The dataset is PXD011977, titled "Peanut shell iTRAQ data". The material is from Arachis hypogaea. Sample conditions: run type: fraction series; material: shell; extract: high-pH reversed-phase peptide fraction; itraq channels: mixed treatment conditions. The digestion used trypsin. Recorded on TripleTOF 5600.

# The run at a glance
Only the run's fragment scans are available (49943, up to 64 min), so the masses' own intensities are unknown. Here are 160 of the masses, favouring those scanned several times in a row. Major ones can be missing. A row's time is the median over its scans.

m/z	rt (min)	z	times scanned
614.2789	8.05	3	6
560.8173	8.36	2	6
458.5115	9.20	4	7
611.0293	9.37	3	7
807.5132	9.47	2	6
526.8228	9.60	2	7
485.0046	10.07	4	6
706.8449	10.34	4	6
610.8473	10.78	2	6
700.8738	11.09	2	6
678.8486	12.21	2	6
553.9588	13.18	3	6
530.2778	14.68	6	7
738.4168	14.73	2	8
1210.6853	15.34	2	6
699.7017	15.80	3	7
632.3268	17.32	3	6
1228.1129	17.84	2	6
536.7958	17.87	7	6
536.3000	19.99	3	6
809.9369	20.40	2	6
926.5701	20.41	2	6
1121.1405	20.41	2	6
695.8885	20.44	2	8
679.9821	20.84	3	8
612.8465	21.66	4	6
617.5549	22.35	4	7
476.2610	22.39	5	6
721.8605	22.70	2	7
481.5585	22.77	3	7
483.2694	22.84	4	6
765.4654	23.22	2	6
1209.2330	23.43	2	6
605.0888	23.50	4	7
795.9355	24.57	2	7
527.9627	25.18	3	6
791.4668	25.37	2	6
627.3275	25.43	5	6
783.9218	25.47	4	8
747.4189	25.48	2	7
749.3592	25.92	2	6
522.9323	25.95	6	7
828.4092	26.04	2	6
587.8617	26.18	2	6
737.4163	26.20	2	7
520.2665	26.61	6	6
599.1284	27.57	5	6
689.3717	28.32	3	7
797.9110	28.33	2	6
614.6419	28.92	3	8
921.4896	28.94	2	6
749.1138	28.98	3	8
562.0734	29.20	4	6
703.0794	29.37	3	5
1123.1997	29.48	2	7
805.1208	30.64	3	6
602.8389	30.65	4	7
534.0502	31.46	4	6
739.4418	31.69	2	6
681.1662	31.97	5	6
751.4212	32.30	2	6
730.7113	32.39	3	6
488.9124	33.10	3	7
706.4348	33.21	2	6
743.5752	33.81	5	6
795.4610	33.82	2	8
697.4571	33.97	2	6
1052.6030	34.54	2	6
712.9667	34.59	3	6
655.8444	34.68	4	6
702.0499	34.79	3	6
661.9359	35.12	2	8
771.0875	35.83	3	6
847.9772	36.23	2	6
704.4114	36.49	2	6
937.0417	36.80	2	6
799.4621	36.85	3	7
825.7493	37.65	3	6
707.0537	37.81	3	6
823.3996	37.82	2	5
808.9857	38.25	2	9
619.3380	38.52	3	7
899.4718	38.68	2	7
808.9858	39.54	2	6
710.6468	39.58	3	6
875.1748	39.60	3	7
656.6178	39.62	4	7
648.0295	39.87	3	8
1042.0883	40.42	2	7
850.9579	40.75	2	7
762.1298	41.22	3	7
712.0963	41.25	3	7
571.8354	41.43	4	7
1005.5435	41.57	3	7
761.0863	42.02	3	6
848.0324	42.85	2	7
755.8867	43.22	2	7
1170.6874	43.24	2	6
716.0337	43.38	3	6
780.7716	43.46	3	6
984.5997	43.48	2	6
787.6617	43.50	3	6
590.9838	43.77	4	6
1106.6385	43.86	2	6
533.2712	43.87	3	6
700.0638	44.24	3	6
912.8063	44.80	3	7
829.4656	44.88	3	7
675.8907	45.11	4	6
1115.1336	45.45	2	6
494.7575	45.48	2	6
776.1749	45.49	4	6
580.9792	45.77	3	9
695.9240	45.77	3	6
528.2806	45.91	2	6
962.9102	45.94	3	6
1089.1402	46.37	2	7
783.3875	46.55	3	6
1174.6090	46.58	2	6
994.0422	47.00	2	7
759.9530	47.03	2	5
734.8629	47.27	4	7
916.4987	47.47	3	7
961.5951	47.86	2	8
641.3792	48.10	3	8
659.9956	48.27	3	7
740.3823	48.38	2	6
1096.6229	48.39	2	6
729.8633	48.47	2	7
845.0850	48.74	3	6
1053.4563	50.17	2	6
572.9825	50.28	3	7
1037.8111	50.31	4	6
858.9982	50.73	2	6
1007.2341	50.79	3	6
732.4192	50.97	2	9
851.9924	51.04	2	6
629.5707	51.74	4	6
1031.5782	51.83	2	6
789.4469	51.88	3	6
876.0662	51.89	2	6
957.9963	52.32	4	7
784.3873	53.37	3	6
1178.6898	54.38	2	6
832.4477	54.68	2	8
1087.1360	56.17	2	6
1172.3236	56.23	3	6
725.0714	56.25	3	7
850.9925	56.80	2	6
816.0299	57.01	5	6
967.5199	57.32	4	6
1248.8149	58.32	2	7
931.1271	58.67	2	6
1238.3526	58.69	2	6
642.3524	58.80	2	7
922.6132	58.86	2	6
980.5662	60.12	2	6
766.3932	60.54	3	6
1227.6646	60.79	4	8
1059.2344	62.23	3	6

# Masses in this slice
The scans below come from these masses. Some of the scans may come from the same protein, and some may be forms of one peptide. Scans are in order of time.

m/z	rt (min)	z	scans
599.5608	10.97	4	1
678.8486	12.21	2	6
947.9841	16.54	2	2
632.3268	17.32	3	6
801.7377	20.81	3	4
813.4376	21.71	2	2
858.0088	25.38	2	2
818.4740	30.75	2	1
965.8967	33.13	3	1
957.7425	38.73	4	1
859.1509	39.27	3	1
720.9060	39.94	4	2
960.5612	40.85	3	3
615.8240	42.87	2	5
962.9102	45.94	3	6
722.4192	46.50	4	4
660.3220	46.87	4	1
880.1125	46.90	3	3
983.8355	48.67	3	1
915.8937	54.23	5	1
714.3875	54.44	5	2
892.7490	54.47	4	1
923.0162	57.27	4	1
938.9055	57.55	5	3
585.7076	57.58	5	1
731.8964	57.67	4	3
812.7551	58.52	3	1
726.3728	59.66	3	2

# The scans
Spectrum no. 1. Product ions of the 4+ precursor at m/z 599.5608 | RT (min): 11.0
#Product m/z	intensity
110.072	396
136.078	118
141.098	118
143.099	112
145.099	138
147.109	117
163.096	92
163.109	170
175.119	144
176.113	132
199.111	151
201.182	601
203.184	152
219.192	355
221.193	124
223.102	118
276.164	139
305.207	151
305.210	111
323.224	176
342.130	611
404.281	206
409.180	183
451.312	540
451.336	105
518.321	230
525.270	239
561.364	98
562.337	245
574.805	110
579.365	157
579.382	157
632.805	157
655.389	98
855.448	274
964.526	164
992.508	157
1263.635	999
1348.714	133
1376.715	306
Proposed peptide: (+304.21)-VNHEAHGVDIPEDVQK(+304.21), probability 0.99
Matched peaks:
- b9, 1263.635
- internal PED, 342.130
- y1, 451.312
- imm(H), 110.072
- b10, 1376.715
- b5, 855.448
- y2-NH3, 562.337
- b7^2, 525.270
- b2, 518.321
- b1, 404.281
- internal HGVD, 409.180
- a6, 964.526
- y2, 579.382
- b6, 992.508
- a10, 1348.714
- tag ion, 305.210
- b8^2, 574.805
- b3, 655.389
- y2-H2O, 561.364

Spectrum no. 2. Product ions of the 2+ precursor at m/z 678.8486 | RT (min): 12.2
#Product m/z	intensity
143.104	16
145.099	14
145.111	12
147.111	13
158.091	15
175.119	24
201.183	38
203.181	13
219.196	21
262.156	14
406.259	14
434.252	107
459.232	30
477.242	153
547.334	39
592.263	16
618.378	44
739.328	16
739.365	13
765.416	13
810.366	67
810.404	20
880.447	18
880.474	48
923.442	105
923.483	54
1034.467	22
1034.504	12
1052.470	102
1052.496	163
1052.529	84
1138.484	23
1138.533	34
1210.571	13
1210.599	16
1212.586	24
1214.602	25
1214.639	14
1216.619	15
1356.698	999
Proposed peptide: (+304.21)-EIAFDQSSR, probability 0.99
Matched peaks:
- precursor, 1356.698
- y4, 477.242
- b1, 434.252
- y8, 923.442
- y7, 810.366
- b5, 880.474
- b3, 618.378
- b2, 547.334
- y4-H2O, 459.232
- y1, 175.119
- y6, 739.328
- y5, 592.263
- y1-NH3, 158.091
- y2, 262.156
- a1, 406.259

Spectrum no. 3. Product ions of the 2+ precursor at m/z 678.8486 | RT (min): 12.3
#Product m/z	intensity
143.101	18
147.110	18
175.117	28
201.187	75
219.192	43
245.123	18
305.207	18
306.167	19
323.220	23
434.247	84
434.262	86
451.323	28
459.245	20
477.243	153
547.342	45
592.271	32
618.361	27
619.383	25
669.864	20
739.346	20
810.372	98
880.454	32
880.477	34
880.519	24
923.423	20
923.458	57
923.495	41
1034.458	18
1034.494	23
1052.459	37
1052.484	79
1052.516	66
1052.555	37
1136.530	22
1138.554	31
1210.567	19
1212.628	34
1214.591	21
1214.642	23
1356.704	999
The same precursor as scan 2 and at about the same time. Recurring here: that scan's b2, b5, y1, y4, y5, y6, y7 and y8.
Proposed peptide: (+304.21)-EIAFDQSSR, probability 0.99
Matched peaks:
- precursor, 1356.704
- y4, 477.243
- y7, 810.372
- b1, 434.262
- y8, 923.458
- b2, 547.342
- b5, 880.477
- y5, 592.271
- y1, 175.117
- precursor-H2O^2, 669.864
- y6, 739.346
- y2-NH3, 245.123

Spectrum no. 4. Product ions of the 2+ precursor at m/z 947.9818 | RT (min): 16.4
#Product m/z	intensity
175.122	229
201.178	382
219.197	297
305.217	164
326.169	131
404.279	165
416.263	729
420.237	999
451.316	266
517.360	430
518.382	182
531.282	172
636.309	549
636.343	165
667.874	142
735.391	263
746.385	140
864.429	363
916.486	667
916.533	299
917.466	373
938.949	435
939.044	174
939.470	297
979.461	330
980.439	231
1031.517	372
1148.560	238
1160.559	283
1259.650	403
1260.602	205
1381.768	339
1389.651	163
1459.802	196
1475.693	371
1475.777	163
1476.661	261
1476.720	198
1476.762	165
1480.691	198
Proposed peptide: (+304.21)-DSEVEDGLTNDQLR, probability 0.99
Matched peaks:
- b1, 420.237
- y3, 416.263
- y8, 916.486
- b3, 636.309
- precursor-H2O^2, 938.949
- y9, 1031.517
- y13, 1475.693
- b5, 864.429
- b6, 979.461
- precursor-NH3^2, 939.470
- y10, 1160.559
- b4, 735.391
- y1, 175.122
- y4, 531.282
- y6, 746.385

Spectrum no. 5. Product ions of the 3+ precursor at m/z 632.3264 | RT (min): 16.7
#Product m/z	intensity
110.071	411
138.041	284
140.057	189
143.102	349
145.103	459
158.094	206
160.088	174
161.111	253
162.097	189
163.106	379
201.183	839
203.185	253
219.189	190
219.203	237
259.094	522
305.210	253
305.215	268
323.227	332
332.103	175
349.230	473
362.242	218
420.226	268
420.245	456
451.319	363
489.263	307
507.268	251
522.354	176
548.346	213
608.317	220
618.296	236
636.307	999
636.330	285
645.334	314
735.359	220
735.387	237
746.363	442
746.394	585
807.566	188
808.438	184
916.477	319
The same neutral mass as scan 4, at another charge and at about the same time. Recurring here: that scan's b1, b3, b4, y6 and y8.
Proposed peptide: (+304.21)-DSEVEDGLTNDQLR, probability 0.99
Matched peaks:
- b3, 636.307
- y6, 746.394
- b1, 420.245
- y8, 916.477
- y5, 645.334
- b2-H2O, 489.263
- tag ion, 305.215
- b2, 507.268
- b4, 735.387
- b3-H2O, 618.296
- a3, 608.317
- y1-NH3, 158.094

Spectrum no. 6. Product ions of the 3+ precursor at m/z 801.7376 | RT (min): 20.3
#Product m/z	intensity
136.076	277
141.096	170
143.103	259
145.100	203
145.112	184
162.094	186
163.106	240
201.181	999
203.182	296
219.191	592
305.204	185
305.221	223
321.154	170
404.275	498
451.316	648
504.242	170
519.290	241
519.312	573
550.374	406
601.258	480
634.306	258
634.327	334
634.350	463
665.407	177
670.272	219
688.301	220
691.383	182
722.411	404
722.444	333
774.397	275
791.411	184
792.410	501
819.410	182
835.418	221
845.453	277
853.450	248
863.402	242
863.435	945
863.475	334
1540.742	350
Proposed peptide: (+304.21)-VDN(+0.98)GTAPPSGFDSMGDVK(+304.21), probability 0.80
Matched peaks:
- b6, 863.435
- y1, 451.316
- b2, 519.312
- b5, 792.410
- b1, 404.275
- internal PPSGFD, 601.258
- y2, 550.374
- y12, 1540.742
- b3, 634.327
- y4, 722.444
- b5-H2O, 774.397
- y3, 665.407

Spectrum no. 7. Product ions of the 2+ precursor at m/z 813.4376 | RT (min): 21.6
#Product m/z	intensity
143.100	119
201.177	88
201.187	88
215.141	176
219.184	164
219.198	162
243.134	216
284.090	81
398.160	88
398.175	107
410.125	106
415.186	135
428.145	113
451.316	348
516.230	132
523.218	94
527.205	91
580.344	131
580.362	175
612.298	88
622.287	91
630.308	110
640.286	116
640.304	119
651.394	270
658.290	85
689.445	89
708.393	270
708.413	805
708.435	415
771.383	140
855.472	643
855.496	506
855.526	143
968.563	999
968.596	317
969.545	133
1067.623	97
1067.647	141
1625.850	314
Proposed peptide: LEGDGSVLFGAEK(+304.21), probability 0.99
Matched peaks:
- y6, 968.563
- y4, 708.413
- y5, 855.496
- y1, 451.316
- y3, 651.394
- b2, 243.134
- a2, 215.141
- y2, 580.362
- y7, 1067.647
- b8, 771.383
- b4, 415.186
- b7-H2O, 640.286

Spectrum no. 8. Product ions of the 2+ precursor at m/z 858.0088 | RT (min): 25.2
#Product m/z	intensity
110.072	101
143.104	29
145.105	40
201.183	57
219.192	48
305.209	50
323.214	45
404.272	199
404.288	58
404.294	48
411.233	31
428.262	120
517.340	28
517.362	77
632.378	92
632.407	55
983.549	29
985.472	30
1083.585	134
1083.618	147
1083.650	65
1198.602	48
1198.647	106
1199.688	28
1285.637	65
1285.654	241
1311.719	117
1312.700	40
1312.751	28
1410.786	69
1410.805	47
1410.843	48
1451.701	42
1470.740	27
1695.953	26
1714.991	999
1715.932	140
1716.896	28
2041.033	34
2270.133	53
Proposed peptide: (+304.21)-VLN(+0.98)TGSPITVPVGR, probability 0.75
Matched peaks:
- y11, 1083.618
- y4, 428.262
- y13, 1311.719
- y12, 1198.647
- b2, 517.362
- b1, 404.288
- y4-NH3, 411.233

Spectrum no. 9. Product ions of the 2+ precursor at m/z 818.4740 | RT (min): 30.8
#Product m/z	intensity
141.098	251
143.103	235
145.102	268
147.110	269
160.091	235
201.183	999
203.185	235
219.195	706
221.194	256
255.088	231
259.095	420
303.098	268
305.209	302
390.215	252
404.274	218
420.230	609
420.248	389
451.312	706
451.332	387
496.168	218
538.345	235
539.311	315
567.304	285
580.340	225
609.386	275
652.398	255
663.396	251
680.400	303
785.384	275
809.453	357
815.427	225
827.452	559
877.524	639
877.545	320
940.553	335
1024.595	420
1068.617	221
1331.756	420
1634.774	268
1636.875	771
Proposed peptide: (+304.21)-DFLFISGTK(+304.21), probability 0.99
Matched peaks:
- y1, 451.312
- b4, 827.452
- b1, 420.248
- b4-H2O, 809.453
- b5, 940.553
- a2, 539.311
- b3, 680.400
- b2, 567.304
- y3, 609.386
- a3, 652.398

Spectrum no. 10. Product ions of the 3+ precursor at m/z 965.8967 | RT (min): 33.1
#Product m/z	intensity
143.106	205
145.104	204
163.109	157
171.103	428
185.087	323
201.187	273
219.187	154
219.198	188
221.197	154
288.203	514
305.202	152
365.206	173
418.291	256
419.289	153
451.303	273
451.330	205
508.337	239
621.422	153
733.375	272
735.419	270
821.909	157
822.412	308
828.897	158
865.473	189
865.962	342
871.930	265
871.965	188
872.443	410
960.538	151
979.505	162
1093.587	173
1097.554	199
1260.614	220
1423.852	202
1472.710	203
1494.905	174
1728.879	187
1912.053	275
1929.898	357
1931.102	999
Proposed peptide: (+304.21)-K(+304.21)TEEITLAGNM(+15.99)LSFDIGK(+304.21), probability 0.60
Matched peaks:
- y2, 508.337
- b7, 1423.852
- b8, 1494.905
- y3, 621.422

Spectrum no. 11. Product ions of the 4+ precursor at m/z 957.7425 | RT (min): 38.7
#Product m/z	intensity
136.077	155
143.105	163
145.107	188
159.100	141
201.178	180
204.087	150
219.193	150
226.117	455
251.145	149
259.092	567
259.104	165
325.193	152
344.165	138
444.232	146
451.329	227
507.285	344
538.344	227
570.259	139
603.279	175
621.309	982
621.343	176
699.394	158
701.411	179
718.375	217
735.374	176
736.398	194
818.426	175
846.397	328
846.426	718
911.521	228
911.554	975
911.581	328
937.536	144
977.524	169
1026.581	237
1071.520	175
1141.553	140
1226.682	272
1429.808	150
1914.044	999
Proposed peptide: (+304.21)-SDNPQPQATGDYSTSSLSSATTTSIDPIYHILR, probability 0.90
Matched peaks:
- b3, 621.309
- y7, 911.554
- b5, 846.426
- y10, 1226.682
- y8, 1026.581
- y4, 538.344
- b4, 718.375
- y5, 701.411
- b7, 1071.520
- a5, 818.426
- imm(Y), 136.077

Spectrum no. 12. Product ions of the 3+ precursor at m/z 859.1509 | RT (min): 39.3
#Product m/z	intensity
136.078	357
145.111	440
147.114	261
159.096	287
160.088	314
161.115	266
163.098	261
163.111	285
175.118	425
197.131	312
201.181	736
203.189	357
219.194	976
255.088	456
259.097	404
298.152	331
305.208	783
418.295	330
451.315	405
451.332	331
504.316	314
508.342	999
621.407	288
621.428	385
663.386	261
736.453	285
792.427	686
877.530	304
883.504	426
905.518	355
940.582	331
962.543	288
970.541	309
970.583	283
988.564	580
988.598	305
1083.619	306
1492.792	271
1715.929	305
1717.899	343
Proposed peptide: K(+304.21)TEEITLAGNMLSFDIGK(+304.21), probability 0.98
Matched peaks:
- y2, 508.342
- tag ion, 305.208
- b4, 792.427
- b6-H2O, 988.564
- y5, 883.504
- y1, 451.315
- y3, 621.428
- b5, 905.518
- y6, 970.541
- y7, 1083.619
- y4, 736.453
- b11, 1492.792
- b3, 663.386

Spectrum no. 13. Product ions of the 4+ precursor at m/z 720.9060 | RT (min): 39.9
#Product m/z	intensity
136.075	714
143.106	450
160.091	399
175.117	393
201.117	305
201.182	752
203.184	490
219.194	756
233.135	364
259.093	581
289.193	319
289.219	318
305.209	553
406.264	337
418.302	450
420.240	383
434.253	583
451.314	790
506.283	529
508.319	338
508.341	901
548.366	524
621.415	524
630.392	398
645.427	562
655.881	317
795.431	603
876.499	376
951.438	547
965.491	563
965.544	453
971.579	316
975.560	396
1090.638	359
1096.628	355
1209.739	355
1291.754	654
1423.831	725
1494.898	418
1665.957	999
Proposed peptide: (+304.21)-K(+304.21)TEEITLAGNMLSFDIGK(+304.21) selected as M+1, probability 0.50 or (+304.21)-K(+304.21)TEEITLAGN(+0.98)MLSFDIGK(+304.21), probability 0.20
Either deamidation, or the instrument picked a heavier isotope.
Matched peaks (best match):
- b10, 1665.957
- y2, 508.341
- y1, 451.314
- b7, 1423.831
- tag ion, 305.209
- y3, 621.415
- b8, 1494.898
- b4, 1096.628
- b5, 1209.739
- b6^2, 655.881

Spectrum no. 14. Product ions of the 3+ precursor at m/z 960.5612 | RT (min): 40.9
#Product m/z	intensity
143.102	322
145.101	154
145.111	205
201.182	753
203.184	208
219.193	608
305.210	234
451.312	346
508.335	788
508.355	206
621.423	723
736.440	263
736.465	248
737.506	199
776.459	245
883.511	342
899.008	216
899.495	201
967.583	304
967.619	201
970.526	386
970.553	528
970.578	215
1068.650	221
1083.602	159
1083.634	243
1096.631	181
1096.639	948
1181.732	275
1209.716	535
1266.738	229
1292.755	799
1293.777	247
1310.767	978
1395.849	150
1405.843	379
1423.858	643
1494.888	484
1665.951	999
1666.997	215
Compared with scan 12, this peptide measures about 304.23 Da heavier. Recurring here: scan 12's y1, y2, y3, y4, y5, y6 and y7. Shifted by that mass: scan 12's b3 to 967.619, b4 to 1096.639.
Proposed peptide: (+304.21)-K(+304.21)TEEITLAGNMLSFDIGK(+304.21), probability 0.99
Matched peaks:
- b10, 1665.951
- b6, 1310.767
- b4, 1096.639
- b6-H2O, 1292.755
- y2, 508.335
- y3, 621.423
- b7, 1423.858
- b5, 1209.716
- y6, 970.553
- b8, 1494.888
- b7-H2O, 1405.843
- y1, 451.312
- y5, 883.511
- a5, 1181.732
- y4, 736.440
- b9^2, 776.459
- y7, 1083.634
- tag ion, 305.210
- a4, 1068.650
- b11^2, 899.008
- b3, 967.619
- b1, 737.506
- a7, 1395.849

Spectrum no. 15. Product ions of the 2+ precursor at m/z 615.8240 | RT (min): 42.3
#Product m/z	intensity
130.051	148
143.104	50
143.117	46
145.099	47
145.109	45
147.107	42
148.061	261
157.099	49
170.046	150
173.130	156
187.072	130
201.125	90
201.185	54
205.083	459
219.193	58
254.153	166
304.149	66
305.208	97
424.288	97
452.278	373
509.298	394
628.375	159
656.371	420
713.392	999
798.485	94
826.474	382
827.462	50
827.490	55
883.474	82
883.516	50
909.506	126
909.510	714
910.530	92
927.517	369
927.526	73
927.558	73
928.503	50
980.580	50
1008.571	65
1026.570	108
Proposed peptide: (+304.21)-FGFGLTVGE, probability 0.99
Matched peaks:
- b4, 713.392
- b6-H2O, 909.510
- y2, 205.083
- b3, 656.371
- b2, 509.298
- b5, 826.474
- b1, 452.278
- y1, 148.061
- a3, 628.375
- internal TV-CO, 173.130
- y1-H2O, 130.051
- y2-H2O, 187.072
- a1, 424.288
- a5, 798.485
- internal TV, 201.125
- b6, 927.526
- y3, 304.149
- b7-H2O, 1008.571
- internal VG, 157.099

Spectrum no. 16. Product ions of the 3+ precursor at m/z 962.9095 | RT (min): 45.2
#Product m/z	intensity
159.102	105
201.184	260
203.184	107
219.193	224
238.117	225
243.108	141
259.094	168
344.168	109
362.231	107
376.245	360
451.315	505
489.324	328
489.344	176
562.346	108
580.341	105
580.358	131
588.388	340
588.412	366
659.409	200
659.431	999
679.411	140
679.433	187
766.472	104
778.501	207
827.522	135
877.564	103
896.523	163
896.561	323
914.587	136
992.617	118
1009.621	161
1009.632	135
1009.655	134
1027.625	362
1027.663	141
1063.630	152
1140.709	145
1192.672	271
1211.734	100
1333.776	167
Proposed peptide: (+304.21)-ALVAPASLIAQNAGIEGEVVVEK(+304.21), probability 0.99
Matched peaks:
- b4, 659.431
- y1, 451.315
- b3, 588.412
- b1, 376.245
- b7-H2O, 896.561
- y8, 1192.672
- y4, 778.501
- y3, 679.433
- y7, 1063.630
- b9, 1140.709
- b8, 1027.663
- internal QN, 243.108
- b6, 827.522
- b8-H2O, 1009.632
- y2, 580.358
- y2-H2O, 562.346
- y5, 877.564

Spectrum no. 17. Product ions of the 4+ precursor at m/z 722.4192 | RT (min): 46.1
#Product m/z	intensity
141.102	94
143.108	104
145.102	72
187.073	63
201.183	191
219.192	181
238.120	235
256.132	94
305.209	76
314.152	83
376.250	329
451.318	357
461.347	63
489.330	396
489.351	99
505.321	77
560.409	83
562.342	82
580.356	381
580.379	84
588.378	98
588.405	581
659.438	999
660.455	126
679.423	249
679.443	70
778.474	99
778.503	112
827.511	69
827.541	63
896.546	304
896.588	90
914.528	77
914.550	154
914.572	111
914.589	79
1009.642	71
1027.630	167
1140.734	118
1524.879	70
The same neutral mass as scan 16, in a different charge state. Recurring here: scan 16's b3, b4, b6, b9, y1, y2, y3 and y4.
Proposed peptide: (+304.21)-ALVAPASLIAQNAGIEGEVVVEK(+304.21), probability 0.99
Matched peaks:
- b4, 659.438
- b3, 588.405
- b2, 489.330
- y2, 580.356
- y1, 451.318
- b1, 376.250
- b7-H2O, 896.546
- y3, 679.423
- b8, 1027.630
- b7, 914.550
- b9, 1140.734
- y4, 778.503
- a3, 560.409
- y2-H2O, 562.342
- tag ion, 305.209
- b8-H2O, 1009.642
- b13, 1524.879
- internal EG, 187.073
- b6, 827.541
- a2, 461.347

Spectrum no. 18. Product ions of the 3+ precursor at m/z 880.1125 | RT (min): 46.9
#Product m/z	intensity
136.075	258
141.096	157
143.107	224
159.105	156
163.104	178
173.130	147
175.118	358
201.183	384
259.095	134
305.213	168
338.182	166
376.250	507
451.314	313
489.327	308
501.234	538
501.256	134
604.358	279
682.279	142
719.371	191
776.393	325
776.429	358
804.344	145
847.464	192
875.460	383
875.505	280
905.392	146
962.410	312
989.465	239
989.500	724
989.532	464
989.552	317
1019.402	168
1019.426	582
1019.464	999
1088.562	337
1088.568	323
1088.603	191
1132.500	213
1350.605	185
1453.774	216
Proposed peptide: (+304.21)-AIDDGVNVLSMSIGGTSTDYYR, probability 0.99
Matched peaks:
- y9, 1019.426
- b1, 376.250
- b7, 989.532
- b6, 875.460
- y1, 175.118
- y8, 962.410
- b2, 489.327
- b3, 604.358
- imm(Y), 136.075
- b8, 1088.603
- y12, 1350.605
- tag ion, 305.213
- y2, 338.182
- y7, 905.392
- y6, 804.344
- y3, 501.256

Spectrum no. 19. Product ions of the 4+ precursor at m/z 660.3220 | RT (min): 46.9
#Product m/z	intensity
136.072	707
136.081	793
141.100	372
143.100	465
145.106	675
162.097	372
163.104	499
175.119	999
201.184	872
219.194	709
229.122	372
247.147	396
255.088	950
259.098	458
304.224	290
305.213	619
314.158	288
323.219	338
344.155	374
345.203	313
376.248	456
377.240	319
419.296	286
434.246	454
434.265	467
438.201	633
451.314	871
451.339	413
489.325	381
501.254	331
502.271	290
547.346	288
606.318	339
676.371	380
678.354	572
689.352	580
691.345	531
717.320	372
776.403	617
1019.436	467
Same neutral mass as scan 18, at another charge and at about the same time. The peaks in common include that scan's b1, b2, y1, y3 and y9.
Proposed peptide: (+304.21)-AIDDGVNVLSMSIGGTSTDYYR, probability 0.90
Matched peaks:
- y1, 175.119
- imm(Y), 136.072
- tag ion, 305.213
- b5, 776.403
- y9, 1019.436
- b1, 376.248
- b2, 489.325
- y5, 717.320
- y3, 501.254

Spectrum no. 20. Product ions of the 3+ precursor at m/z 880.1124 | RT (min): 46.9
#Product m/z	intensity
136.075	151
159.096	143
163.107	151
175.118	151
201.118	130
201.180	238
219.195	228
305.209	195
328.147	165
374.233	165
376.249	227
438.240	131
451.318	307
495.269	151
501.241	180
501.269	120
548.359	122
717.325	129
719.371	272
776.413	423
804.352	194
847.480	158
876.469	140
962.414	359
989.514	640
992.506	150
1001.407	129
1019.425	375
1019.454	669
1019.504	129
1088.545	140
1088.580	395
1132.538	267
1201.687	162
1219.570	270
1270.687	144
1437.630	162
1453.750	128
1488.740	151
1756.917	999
Same precursor as scan 18 and at about the same time. Shared peaks include that scan's b1, b7, b8, y1, y6 and y8.
Proposed peptide: (+304.21)-AIDDGVNVLSMSIGGTSTDYYR, probability 0.99
Matched peaks:
- y9, 1019.454
- b7, 989.514
- b5, 776.413
- b8, 1088.580
- y8, 962.414
- y11, 1219.570
- y10, 1132.538
- b1, 376.249
- y6, 804.352
- y3, 501.241
- y13, 1437.630
- b9, 1201.687
- imm(Y), 136.075
- y1, 175.118
- b12-H2O, 1488.740
- b10-H2O, 1270.687
- y5, 717.325

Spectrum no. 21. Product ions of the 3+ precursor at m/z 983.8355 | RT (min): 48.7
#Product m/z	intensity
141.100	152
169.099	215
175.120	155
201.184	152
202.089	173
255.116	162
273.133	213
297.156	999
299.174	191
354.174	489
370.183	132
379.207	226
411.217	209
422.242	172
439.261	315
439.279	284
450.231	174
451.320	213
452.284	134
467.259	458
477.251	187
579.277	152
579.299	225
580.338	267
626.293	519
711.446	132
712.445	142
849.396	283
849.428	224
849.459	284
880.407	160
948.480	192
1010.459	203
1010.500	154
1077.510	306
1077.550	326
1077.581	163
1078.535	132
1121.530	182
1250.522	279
Proposed peptide: (+304.21)-GDSLGDVEPIAEVIENQGQDAEFGR, probability 0.90
Matched peaks:
- b8, 1077.550
- y11, 1250.522
- y3, 379.207
- y5, 579.299
- b6, 849.428
- b7, 948.480
- y1, 175.120

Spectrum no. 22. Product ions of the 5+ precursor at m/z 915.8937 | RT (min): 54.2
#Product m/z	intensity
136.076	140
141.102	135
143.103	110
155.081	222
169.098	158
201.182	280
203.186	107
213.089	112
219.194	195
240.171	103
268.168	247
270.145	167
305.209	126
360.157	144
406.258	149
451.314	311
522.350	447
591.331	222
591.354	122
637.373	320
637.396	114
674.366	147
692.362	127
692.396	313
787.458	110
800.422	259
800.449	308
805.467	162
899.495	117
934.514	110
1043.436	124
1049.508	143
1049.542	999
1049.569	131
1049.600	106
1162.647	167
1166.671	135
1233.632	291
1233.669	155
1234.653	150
Proposed peptide: (+304.21)-TGQTIEDIAIGQPATPFDFGAGHVDPVAALDPGLVYDAK(+304.21), probability 0.90
Matched peaks:
- b7, 1049.542
- y2, 522.350
- y3, 637.373
- b4, 692.396
- y1, 451.314
- y4, 800.449
- internal PVA, 268.168
- internal PG, 155.081
- b3, 591.331
- internal PAT, 270.145
- b8, 1162.647
- b5, 805.467
- internal PA, 169.098
- b9, 1233.669
- b1, 406.258
- b4-H2O, 674.366
- internal PFD, 360.157
- imm(Y), 136.076
- internal PA-CO, 141.102
- y8, 1166.671
- internal DP, 213.089
- b5-H2O, 787.458
- b6, 934.514

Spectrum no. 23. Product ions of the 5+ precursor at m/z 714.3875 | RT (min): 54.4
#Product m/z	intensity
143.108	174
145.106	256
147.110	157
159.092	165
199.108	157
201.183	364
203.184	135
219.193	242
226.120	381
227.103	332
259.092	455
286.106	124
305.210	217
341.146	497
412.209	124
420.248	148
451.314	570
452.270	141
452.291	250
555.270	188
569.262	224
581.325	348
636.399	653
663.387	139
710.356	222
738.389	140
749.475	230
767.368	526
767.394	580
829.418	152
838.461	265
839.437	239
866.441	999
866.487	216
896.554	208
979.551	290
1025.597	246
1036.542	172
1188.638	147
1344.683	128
Proposed peptide: (+304.21)-FEEGVIGTPQLTDSLVIPENVEFLGQK(+304.21), probability 0.90
Matched peaks:
- b5, 866.441
- y3, 636.399
- b4, 767.394
- y1, 451.314
- internal PEN, 341.146
- internal EE, 259.092
- internal PQ, 226.120
- b2, 581.325
- internal PE, 227.103
- b6, 979.551
- a5, 838.461
- y6, 1025.597
- y4, 749.475
- b3, 710.356
- y5, 896.554
- b7, 1036.542
- internal TP, 199.108

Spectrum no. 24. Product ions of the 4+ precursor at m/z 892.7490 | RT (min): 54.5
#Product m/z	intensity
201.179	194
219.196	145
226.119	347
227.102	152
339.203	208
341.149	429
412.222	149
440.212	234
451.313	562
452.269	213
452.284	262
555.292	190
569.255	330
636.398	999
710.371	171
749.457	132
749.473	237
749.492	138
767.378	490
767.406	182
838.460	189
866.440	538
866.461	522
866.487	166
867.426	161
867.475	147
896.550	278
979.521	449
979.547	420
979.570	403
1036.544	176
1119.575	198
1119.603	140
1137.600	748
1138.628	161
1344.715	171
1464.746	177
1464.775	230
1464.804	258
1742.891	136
The same neutral mass as scan 23, at another charge and at about the same time. The peaks in common include scan 23's b3, b4, b6, b7, y1, y3, y4 and y5.
Proposed peptide: (+304.21)-FEEGVIGTPQLTDSLVIPENVEFLGQK(+304.21), probability 0.90
Matched peaks:
- y3, 636.398
- b8, 1137.600
- y1, 451.313
- b5, 866.461
- b4, 767.378
- b6, 979.547
- internal PQ, 226.119
- internal PENVE, 569.255
- y5, 896.550
- b1, 452.284
- y10, 1464.804
- y4, 749.473
- internal PENV, 440.212
- internal PQL, 339.203
- a5, 838.460
- b7, 1036.544
- b3, 710.371
- b10-H2O, 1344.715
- internal PE, 227.102
- b8-H2O, 1119.603

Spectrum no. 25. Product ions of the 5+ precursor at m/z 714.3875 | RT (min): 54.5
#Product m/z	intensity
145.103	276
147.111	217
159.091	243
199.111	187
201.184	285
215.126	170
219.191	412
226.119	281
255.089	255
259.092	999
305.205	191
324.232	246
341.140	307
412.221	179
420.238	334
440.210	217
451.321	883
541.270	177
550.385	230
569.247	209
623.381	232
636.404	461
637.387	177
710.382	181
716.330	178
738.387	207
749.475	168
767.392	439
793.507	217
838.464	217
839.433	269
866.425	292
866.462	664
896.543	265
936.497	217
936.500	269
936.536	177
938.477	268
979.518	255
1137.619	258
Same precursor as scan 23 and at about the same time. Shared peaks include that scan's b4, y1, y3 and y5.
Proposed peptide: (+304.21)-FEEGVIGTPQLTDSLVIPENVEFLGQK(+304.21), probability 0.90
Matched peaks:
- y1, 451.321
- b5, 866.462
- y3, 636.404
- b4, 767.392
- y5, 896.543
- b8, 1137.619
- a5, 838.464
- b3, 710.382
- internal PENVEF, 716.330

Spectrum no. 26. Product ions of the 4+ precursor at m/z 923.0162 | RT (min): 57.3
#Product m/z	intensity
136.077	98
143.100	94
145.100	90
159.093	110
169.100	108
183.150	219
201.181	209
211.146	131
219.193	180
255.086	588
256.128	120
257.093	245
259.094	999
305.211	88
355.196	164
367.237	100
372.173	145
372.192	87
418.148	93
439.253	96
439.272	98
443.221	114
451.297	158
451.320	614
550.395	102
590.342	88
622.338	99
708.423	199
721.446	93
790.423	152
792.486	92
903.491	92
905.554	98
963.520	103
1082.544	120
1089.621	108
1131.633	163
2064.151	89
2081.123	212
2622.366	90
Proposed peptide: (+304.21)-GLDAELLDLSWNK(+304.21)LEGDGSVLFGAEK(+304.21), probability 0.90
Matched peaks:
- y1, 451.320
- y4, 708.423
- b8, 1131.633
- b5, 790.423
- imm(W), 159.093
- b19, 2622.366
- b13, 2064.151
- tag ion, 305.211
- b3, 590.342

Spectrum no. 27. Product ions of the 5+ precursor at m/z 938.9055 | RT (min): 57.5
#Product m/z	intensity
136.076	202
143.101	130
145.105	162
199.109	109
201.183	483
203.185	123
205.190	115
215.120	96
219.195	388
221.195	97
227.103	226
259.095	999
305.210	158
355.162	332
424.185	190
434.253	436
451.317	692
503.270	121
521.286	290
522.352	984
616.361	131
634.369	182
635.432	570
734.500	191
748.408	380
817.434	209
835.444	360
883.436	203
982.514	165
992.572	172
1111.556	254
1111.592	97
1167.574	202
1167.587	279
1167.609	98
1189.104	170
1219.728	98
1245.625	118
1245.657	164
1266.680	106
Proposed peptide: (+304.21)-ESINSFQGVLDGK(+304.21)YDDLPEQSFYMVGGIEEVIAK(+304.21), probability 0.90
Matched peaks:
- y2, 522.352
- y1, 451.317
- y3, 635.432
- b1, 434.253
- b4, 748.408
- b5, 835.444
- internal PEQ, 355.162
- b2, 521.286
- b8, 1167.587
- internal PE, 227.103
- b5-H2O, 817.434
- imm(Y), 136.076
- y4, 734.500
- b3, 634.369
- b16^2, 1189.104
- b6, 982.514
- b17^2, 1245.657
- tag ion, 305.210
- b3-H2O, 616.361
- b2-H2O, 503.270
- internal PE-CO, 199.109
- y9, 1219.728

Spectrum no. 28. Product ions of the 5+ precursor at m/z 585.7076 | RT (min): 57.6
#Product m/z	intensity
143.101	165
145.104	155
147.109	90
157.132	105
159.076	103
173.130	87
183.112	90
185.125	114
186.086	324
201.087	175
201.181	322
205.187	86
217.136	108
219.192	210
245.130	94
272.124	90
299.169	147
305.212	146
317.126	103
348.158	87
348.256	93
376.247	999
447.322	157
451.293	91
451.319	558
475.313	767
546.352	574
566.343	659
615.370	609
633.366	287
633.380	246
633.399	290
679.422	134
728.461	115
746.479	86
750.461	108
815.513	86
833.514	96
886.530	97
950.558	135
Proposed peptide: (+304.21)-AVASISAGNDELIGQMIAEAIDK(+304.21), probability 0.99
Matched peaks:
- b1, 376.247
- b2, 475.313
- y2, 566.343
- b4-H2O, 615.370
- b3, 546.352
- y1, 451.319
- internal GQ, 186.086
- b4, 633.380
- internal AE, 201.087
- a2, 447.322
- internal IGQ, 299.169
- tag ion, 305.212
- y6, 950.558
- y3, 679.422
- b5-H2O, 728.461
- internal IA, 185.125
- internal MI-CO, 217.136
- y4, 750.461
- internal IA-CO, 157.132
- internal AS, 159.076
- internal GQM, 317.126
- b7-H2O, 886.530
- b6, 833.514
- internal MI, 245.130
- a1, 348.256
- internal AEA, 272.124
- b5, 746.479

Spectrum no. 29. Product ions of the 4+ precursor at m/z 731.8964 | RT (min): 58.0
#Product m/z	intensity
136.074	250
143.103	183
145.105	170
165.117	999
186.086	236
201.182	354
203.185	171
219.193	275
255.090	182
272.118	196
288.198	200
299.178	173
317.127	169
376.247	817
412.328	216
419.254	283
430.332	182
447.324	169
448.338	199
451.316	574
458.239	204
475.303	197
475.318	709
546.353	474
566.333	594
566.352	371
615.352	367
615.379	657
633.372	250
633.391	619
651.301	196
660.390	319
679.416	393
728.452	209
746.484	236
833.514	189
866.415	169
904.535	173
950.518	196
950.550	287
Same neutral mass as scan 28, at another charge and at about the same time. Shared peaks include scan 28's b3, b4, b5, b6, y1, y2, y3 and y6.
Proposed peptide: (+304.21)-AVASISAGNDELIGQMIAEAIDK(+304.21), probability 0.99
Matched peaks:
- b1, 376.247
- b2, 475.318
- b4-H2O, 615.379
- b4, 633.391
- y1, 451.316
- b3, 546.353
- y3, 679.416
- y2, 566.352
- y6, 950.550
- b5, 746.484
- internal GQ, 186.086
- b5-H2O, 728.452
- b6, 833.514
- b7, 904.535
- internal GQM, 317.127
- a2, 447.324

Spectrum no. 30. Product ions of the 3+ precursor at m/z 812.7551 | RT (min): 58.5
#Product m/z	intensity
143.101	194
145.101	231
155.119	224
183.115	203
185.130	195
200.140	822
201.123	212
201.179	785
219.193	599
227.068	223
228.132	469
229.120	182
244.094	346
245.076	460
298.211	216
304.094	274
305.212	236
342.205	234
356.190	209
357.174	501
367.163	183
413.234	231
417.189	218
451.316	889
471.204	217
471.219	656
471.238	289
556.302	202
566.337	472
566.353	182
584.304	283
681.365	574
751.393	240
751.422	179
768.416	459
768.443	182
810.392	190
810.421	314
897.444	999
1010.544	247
Proposed peptide: NLQDIIAILGMDELSEDDK(+304.21), probability 0.99
Matched peaks:
- y5, 897.444
- y1, 451.316
- a2, 200.140
- b4, 471.219
- y3, 681.365
- internal LQD, 357.174
- b2, 228.132
- internal DE, 245.076
- b7, 768.416
- internal QD, 244.094
- y4, 810.421
- b5, 584.304
- internal GMD, 304.094
- y6, 1010.544
- b7-NH3, 751.393
- tag ion, 305.212
- internal DE-H2O, 227.068
- internal IIA, 298.211
- internal LS, 201.123
- b3, 356.190
- y2, 566.353

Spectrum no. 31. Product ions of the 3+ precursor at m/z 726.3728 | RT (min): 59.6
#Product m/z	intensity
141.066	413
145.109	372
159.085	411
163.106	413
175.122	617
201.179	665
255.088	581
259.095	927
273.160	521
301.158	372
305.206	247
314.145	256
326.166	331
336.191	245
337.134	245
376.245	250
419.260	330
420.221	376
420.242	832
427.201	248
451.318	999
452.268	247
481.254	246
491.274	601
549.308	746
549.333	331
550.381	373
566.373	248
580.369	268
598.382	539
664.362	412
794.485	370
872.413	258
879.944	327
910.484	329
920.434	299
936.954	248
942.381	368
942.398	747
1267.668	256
Proposed peptide: (+304.21)-DAEGQDVLLFVDNIFR plus a sodium ion in place of a proton (+21.982 Da), site not determined, probability 0.25
Matched peaks:
- b1, 420.242
- b6, 942.398
- y4, 549.308
- y1, 175.122
- b2, 491.274
- y7, 910.484
- b9, 1267.668

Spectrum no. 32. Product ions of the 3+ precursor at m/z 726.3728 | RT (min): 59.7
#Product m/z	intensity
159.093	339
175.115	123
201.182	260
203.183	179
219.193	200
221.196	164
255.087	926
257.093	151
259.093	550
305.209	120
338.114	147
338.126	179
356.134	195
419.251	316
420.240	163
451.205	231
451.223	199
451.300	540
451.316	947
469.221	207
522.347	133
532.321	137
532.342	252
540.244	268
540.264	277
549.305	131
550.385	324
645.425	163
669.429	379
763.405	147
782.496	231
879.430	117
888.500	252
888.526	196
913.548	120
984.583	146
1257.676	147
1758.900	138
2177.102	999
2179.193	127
Proposed peptide: (+304.21)-DAEGQDVLLFVDNIFR and a sodium ion in place of a proton (+21.982 Da), position not fixed by the fragments, probability 0.25
Matched peaks:
- precursor, 2177.102
- b1, 420.240
- y6, 763.405
- y4, 549.305
- y15^2, 879.430

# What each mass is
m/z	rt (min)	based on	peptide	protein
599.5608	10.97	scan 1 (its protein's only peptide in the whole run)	(+304.21)-VNHEAHGVDIPEDVQK(+304.21)	3-deoxy-manno-octulosonate cytidylyltransferase (A0A444Y4J8) (rests on one peptide)
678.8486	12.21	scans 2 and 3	(+304.21)-EIAFDQSSR	RuBisCO large subunit-binding protein subunit alpha (A0A445E4X3)
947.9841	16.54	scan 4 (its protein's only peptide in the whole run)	(+304.21)-DSEVEDGLTNDQLR	accA1 (rests on one peptide)
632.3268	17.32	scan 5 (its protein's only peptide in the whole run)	(+304.21)-DSEVEDGLTNDQLR	accA1 (rests on one peptide)
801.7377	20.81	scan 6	(+304.21)-VDN(+0.98)GTAPPSGFDSMGDVK(+304.21) (uncertain)	K Homology domain-containing protein (A0A444YVT5), if the peptide is right
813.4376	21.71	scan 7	LEGDGSVLFGAEK(+304.21)	Leucine-rich repeat-containing N-terminal plant-type domain-containing protein (A0A445DM99)
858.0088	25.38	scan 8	(+304.21)-VLN(+0.98)TGSPITVPVGR (uncertain)	ATP synthase subunit beta (A0A444XW75), if the peptide is right
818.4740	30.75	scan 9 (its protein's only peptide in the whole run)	(+304.21)-DFLFISGTK(+304.21)	sulfate adenylyltransferase (A0A445DB21) (rests on one peptide)
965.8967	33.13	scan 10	(+304.21)-K(+304.21)TEEITLAGNM(+15.99)LSFDIGK(+304.21) (uncertain)	Leucine-rich repeat-containing N-terminal plant-type domain-containing protein (A0A445DM99), if the peptide is right
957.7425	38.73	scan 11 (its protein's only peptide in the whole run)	(+304.21)-SDNPQPQATGDYSTSSLSSATTTSIDPIYHILR	Oligosaccharyltransferase complex subunit (A0A445A2G3) (rests on one peptide)
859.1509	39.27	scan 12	K(+304.21)TEEITLAGNMLSFDIGK(+304.21)	Leucine-rich repeat-containing N-terminal plant-type domain-containing protein (A0A445DM99)
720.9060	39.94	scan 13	(+304.21)-K(+304.21)TEEITLAGNMLSFDIGK(+304.21) selected as M+1 (uncertain)	Leucine-rich repeat-containing N-terminal plant-type domain-containing protein (A0A445DM99), if the peptide is right
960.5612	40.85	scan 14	(+304.21)-K(+304.21)TEEITLAGNMLSFDIGK(+304.21)	Leucine-rich repeat-containing N-terminal plant-type domain-containing protein (A0A445DM99)
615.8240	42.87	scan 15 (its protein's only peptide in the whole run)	(+304.21)-FGFGLTVGE	Mitochondrial import receptor subunit TOM40-1 (A0A444ZU48) (rests on one peptide)
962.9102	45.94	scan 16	(+304.21)-ALVAPASLIAQNAGIEGEVVVEK(+304.21)	RuBisCO large subunit-binding protein subunit alpha (A0A445E4X3)
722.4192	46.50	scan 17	(+304.21)-ALVAPASLIAQNAGIEGEVVVEK(+304.21)	RuBisCO large subunit-binding protein subunit alpha (A0A445E4X3)
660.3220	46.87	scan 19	(+304.21)-AIDDGVNVLSMSIGGTSTDYYR	Subtilisin-like protease SBT1.7 (A0A444YW37)
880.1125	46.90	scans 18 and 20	(+304.21)-AIDDGVNVLSMSIGGTSTDYYR	Subtilisin-like protease SBT1.7 (A0A444YW37)
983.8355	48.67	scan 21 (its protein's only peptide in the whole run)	(+304.21)-GDSLGDVEPIAEVIENQGQDAEFGR	C3HC-type domain-containing protein (A0A444Y2A5) (rests on one peptide)
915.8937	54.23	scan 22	(+304.21)-TGQTIEDIAIGQPATPFDFGAGHVDPVAALDPGLVYDAK(+304.21)	Subtilisin-like protease SBT1.7 (A0A444YW37)
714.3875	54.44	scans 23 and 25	(+304.21)-FEEGVIGTPQLTDSLVIPENVEFLGQK(+304.21)	Plastid lipid-associated protein/fibrillin conserved domain-containing protein (A0A445DJV5)
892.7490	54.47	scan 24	(+304.21)-FEEGVIGTPQLTDSLVIPENVEFLGQK(+304.21)	Plastid lipid-associated protein/fibrillin conserved domain-containing protein (A0A445DJV5)
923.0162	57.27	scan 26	(+304.21)-GLDAELLDLSWNK(+304.21)LEGDGSVLFGAEK(+304.21)	Leucine-rich repeat-containing N-terminal plant-type domain-containing protein (A0A445DM99)
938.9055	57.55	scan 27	(+304.21)-ESINSFQGVLDGK(+304.21)YDDLPEQSFYMVGGIEEVIAK(+304.21)	ATP synthase subunit beta (A0A444XW75)
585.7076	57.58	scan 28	(+304.21)-AVASISAGNDELIGQMIAEAIDK(+304.21)	RuBisCO large subunit-binding protein subunit alpha (A0A445E4X3)
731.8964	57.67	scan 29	(+304.21)-AVASISAGNDELIGQMIAEAIDK(+304.21)	RuBisCO large subunit-binding protein subunit alpha (A0A445E4X3)
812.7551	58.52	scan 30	NLQDIIAILGMDELSEDDK(+304.21)	ATP synthase subunit beta (A0A444XW75)
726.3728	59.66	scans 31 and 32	(+304.21)-DAEGQDVLLFVDNIFR, carrying a sodium ion in place of a proton (+21.982 Da) at an undetermined site (only a guess)	ATP synthase subunit beta (A0A444XW75), if the peptide is right

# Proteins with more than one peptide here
- Scans 2, 3, 16, 17, 28 and 29: 3 peptides of RuBisCO large subunit-binding protein subunit alpha (Ahy_A03g016918, A0A445E4X3). These scans cover residues 122-130, 262-284 and 564-586 of its 658 residues.
- Scans 7, 12, 14 and 26: 3 peptides of Leucine-rich repeat-containing N-terminal plant-type domain-containing protein (Ahy_A03g010486, A0A445DM99). These scans cover residues 222-265 of its 342 residues. Scans 10 and 13 may belong here too.
- Scans 18, 19, 20 and 22: 2 peptides of Subtilisin-like protease SBT1.7 (Ahy_B06g085930, A0A444YW37). These scans cover residues 272-293 and 583-621 of its 768 residues.
- Scans 27 and 30: 2 peptides of ATP synthase subunit beta (Ahy_B09g099922, A0A444XW75). These scans cover residues 474-492 and 527-560 of its 570 residues. Scans 8, 31 and 32 may belong here too.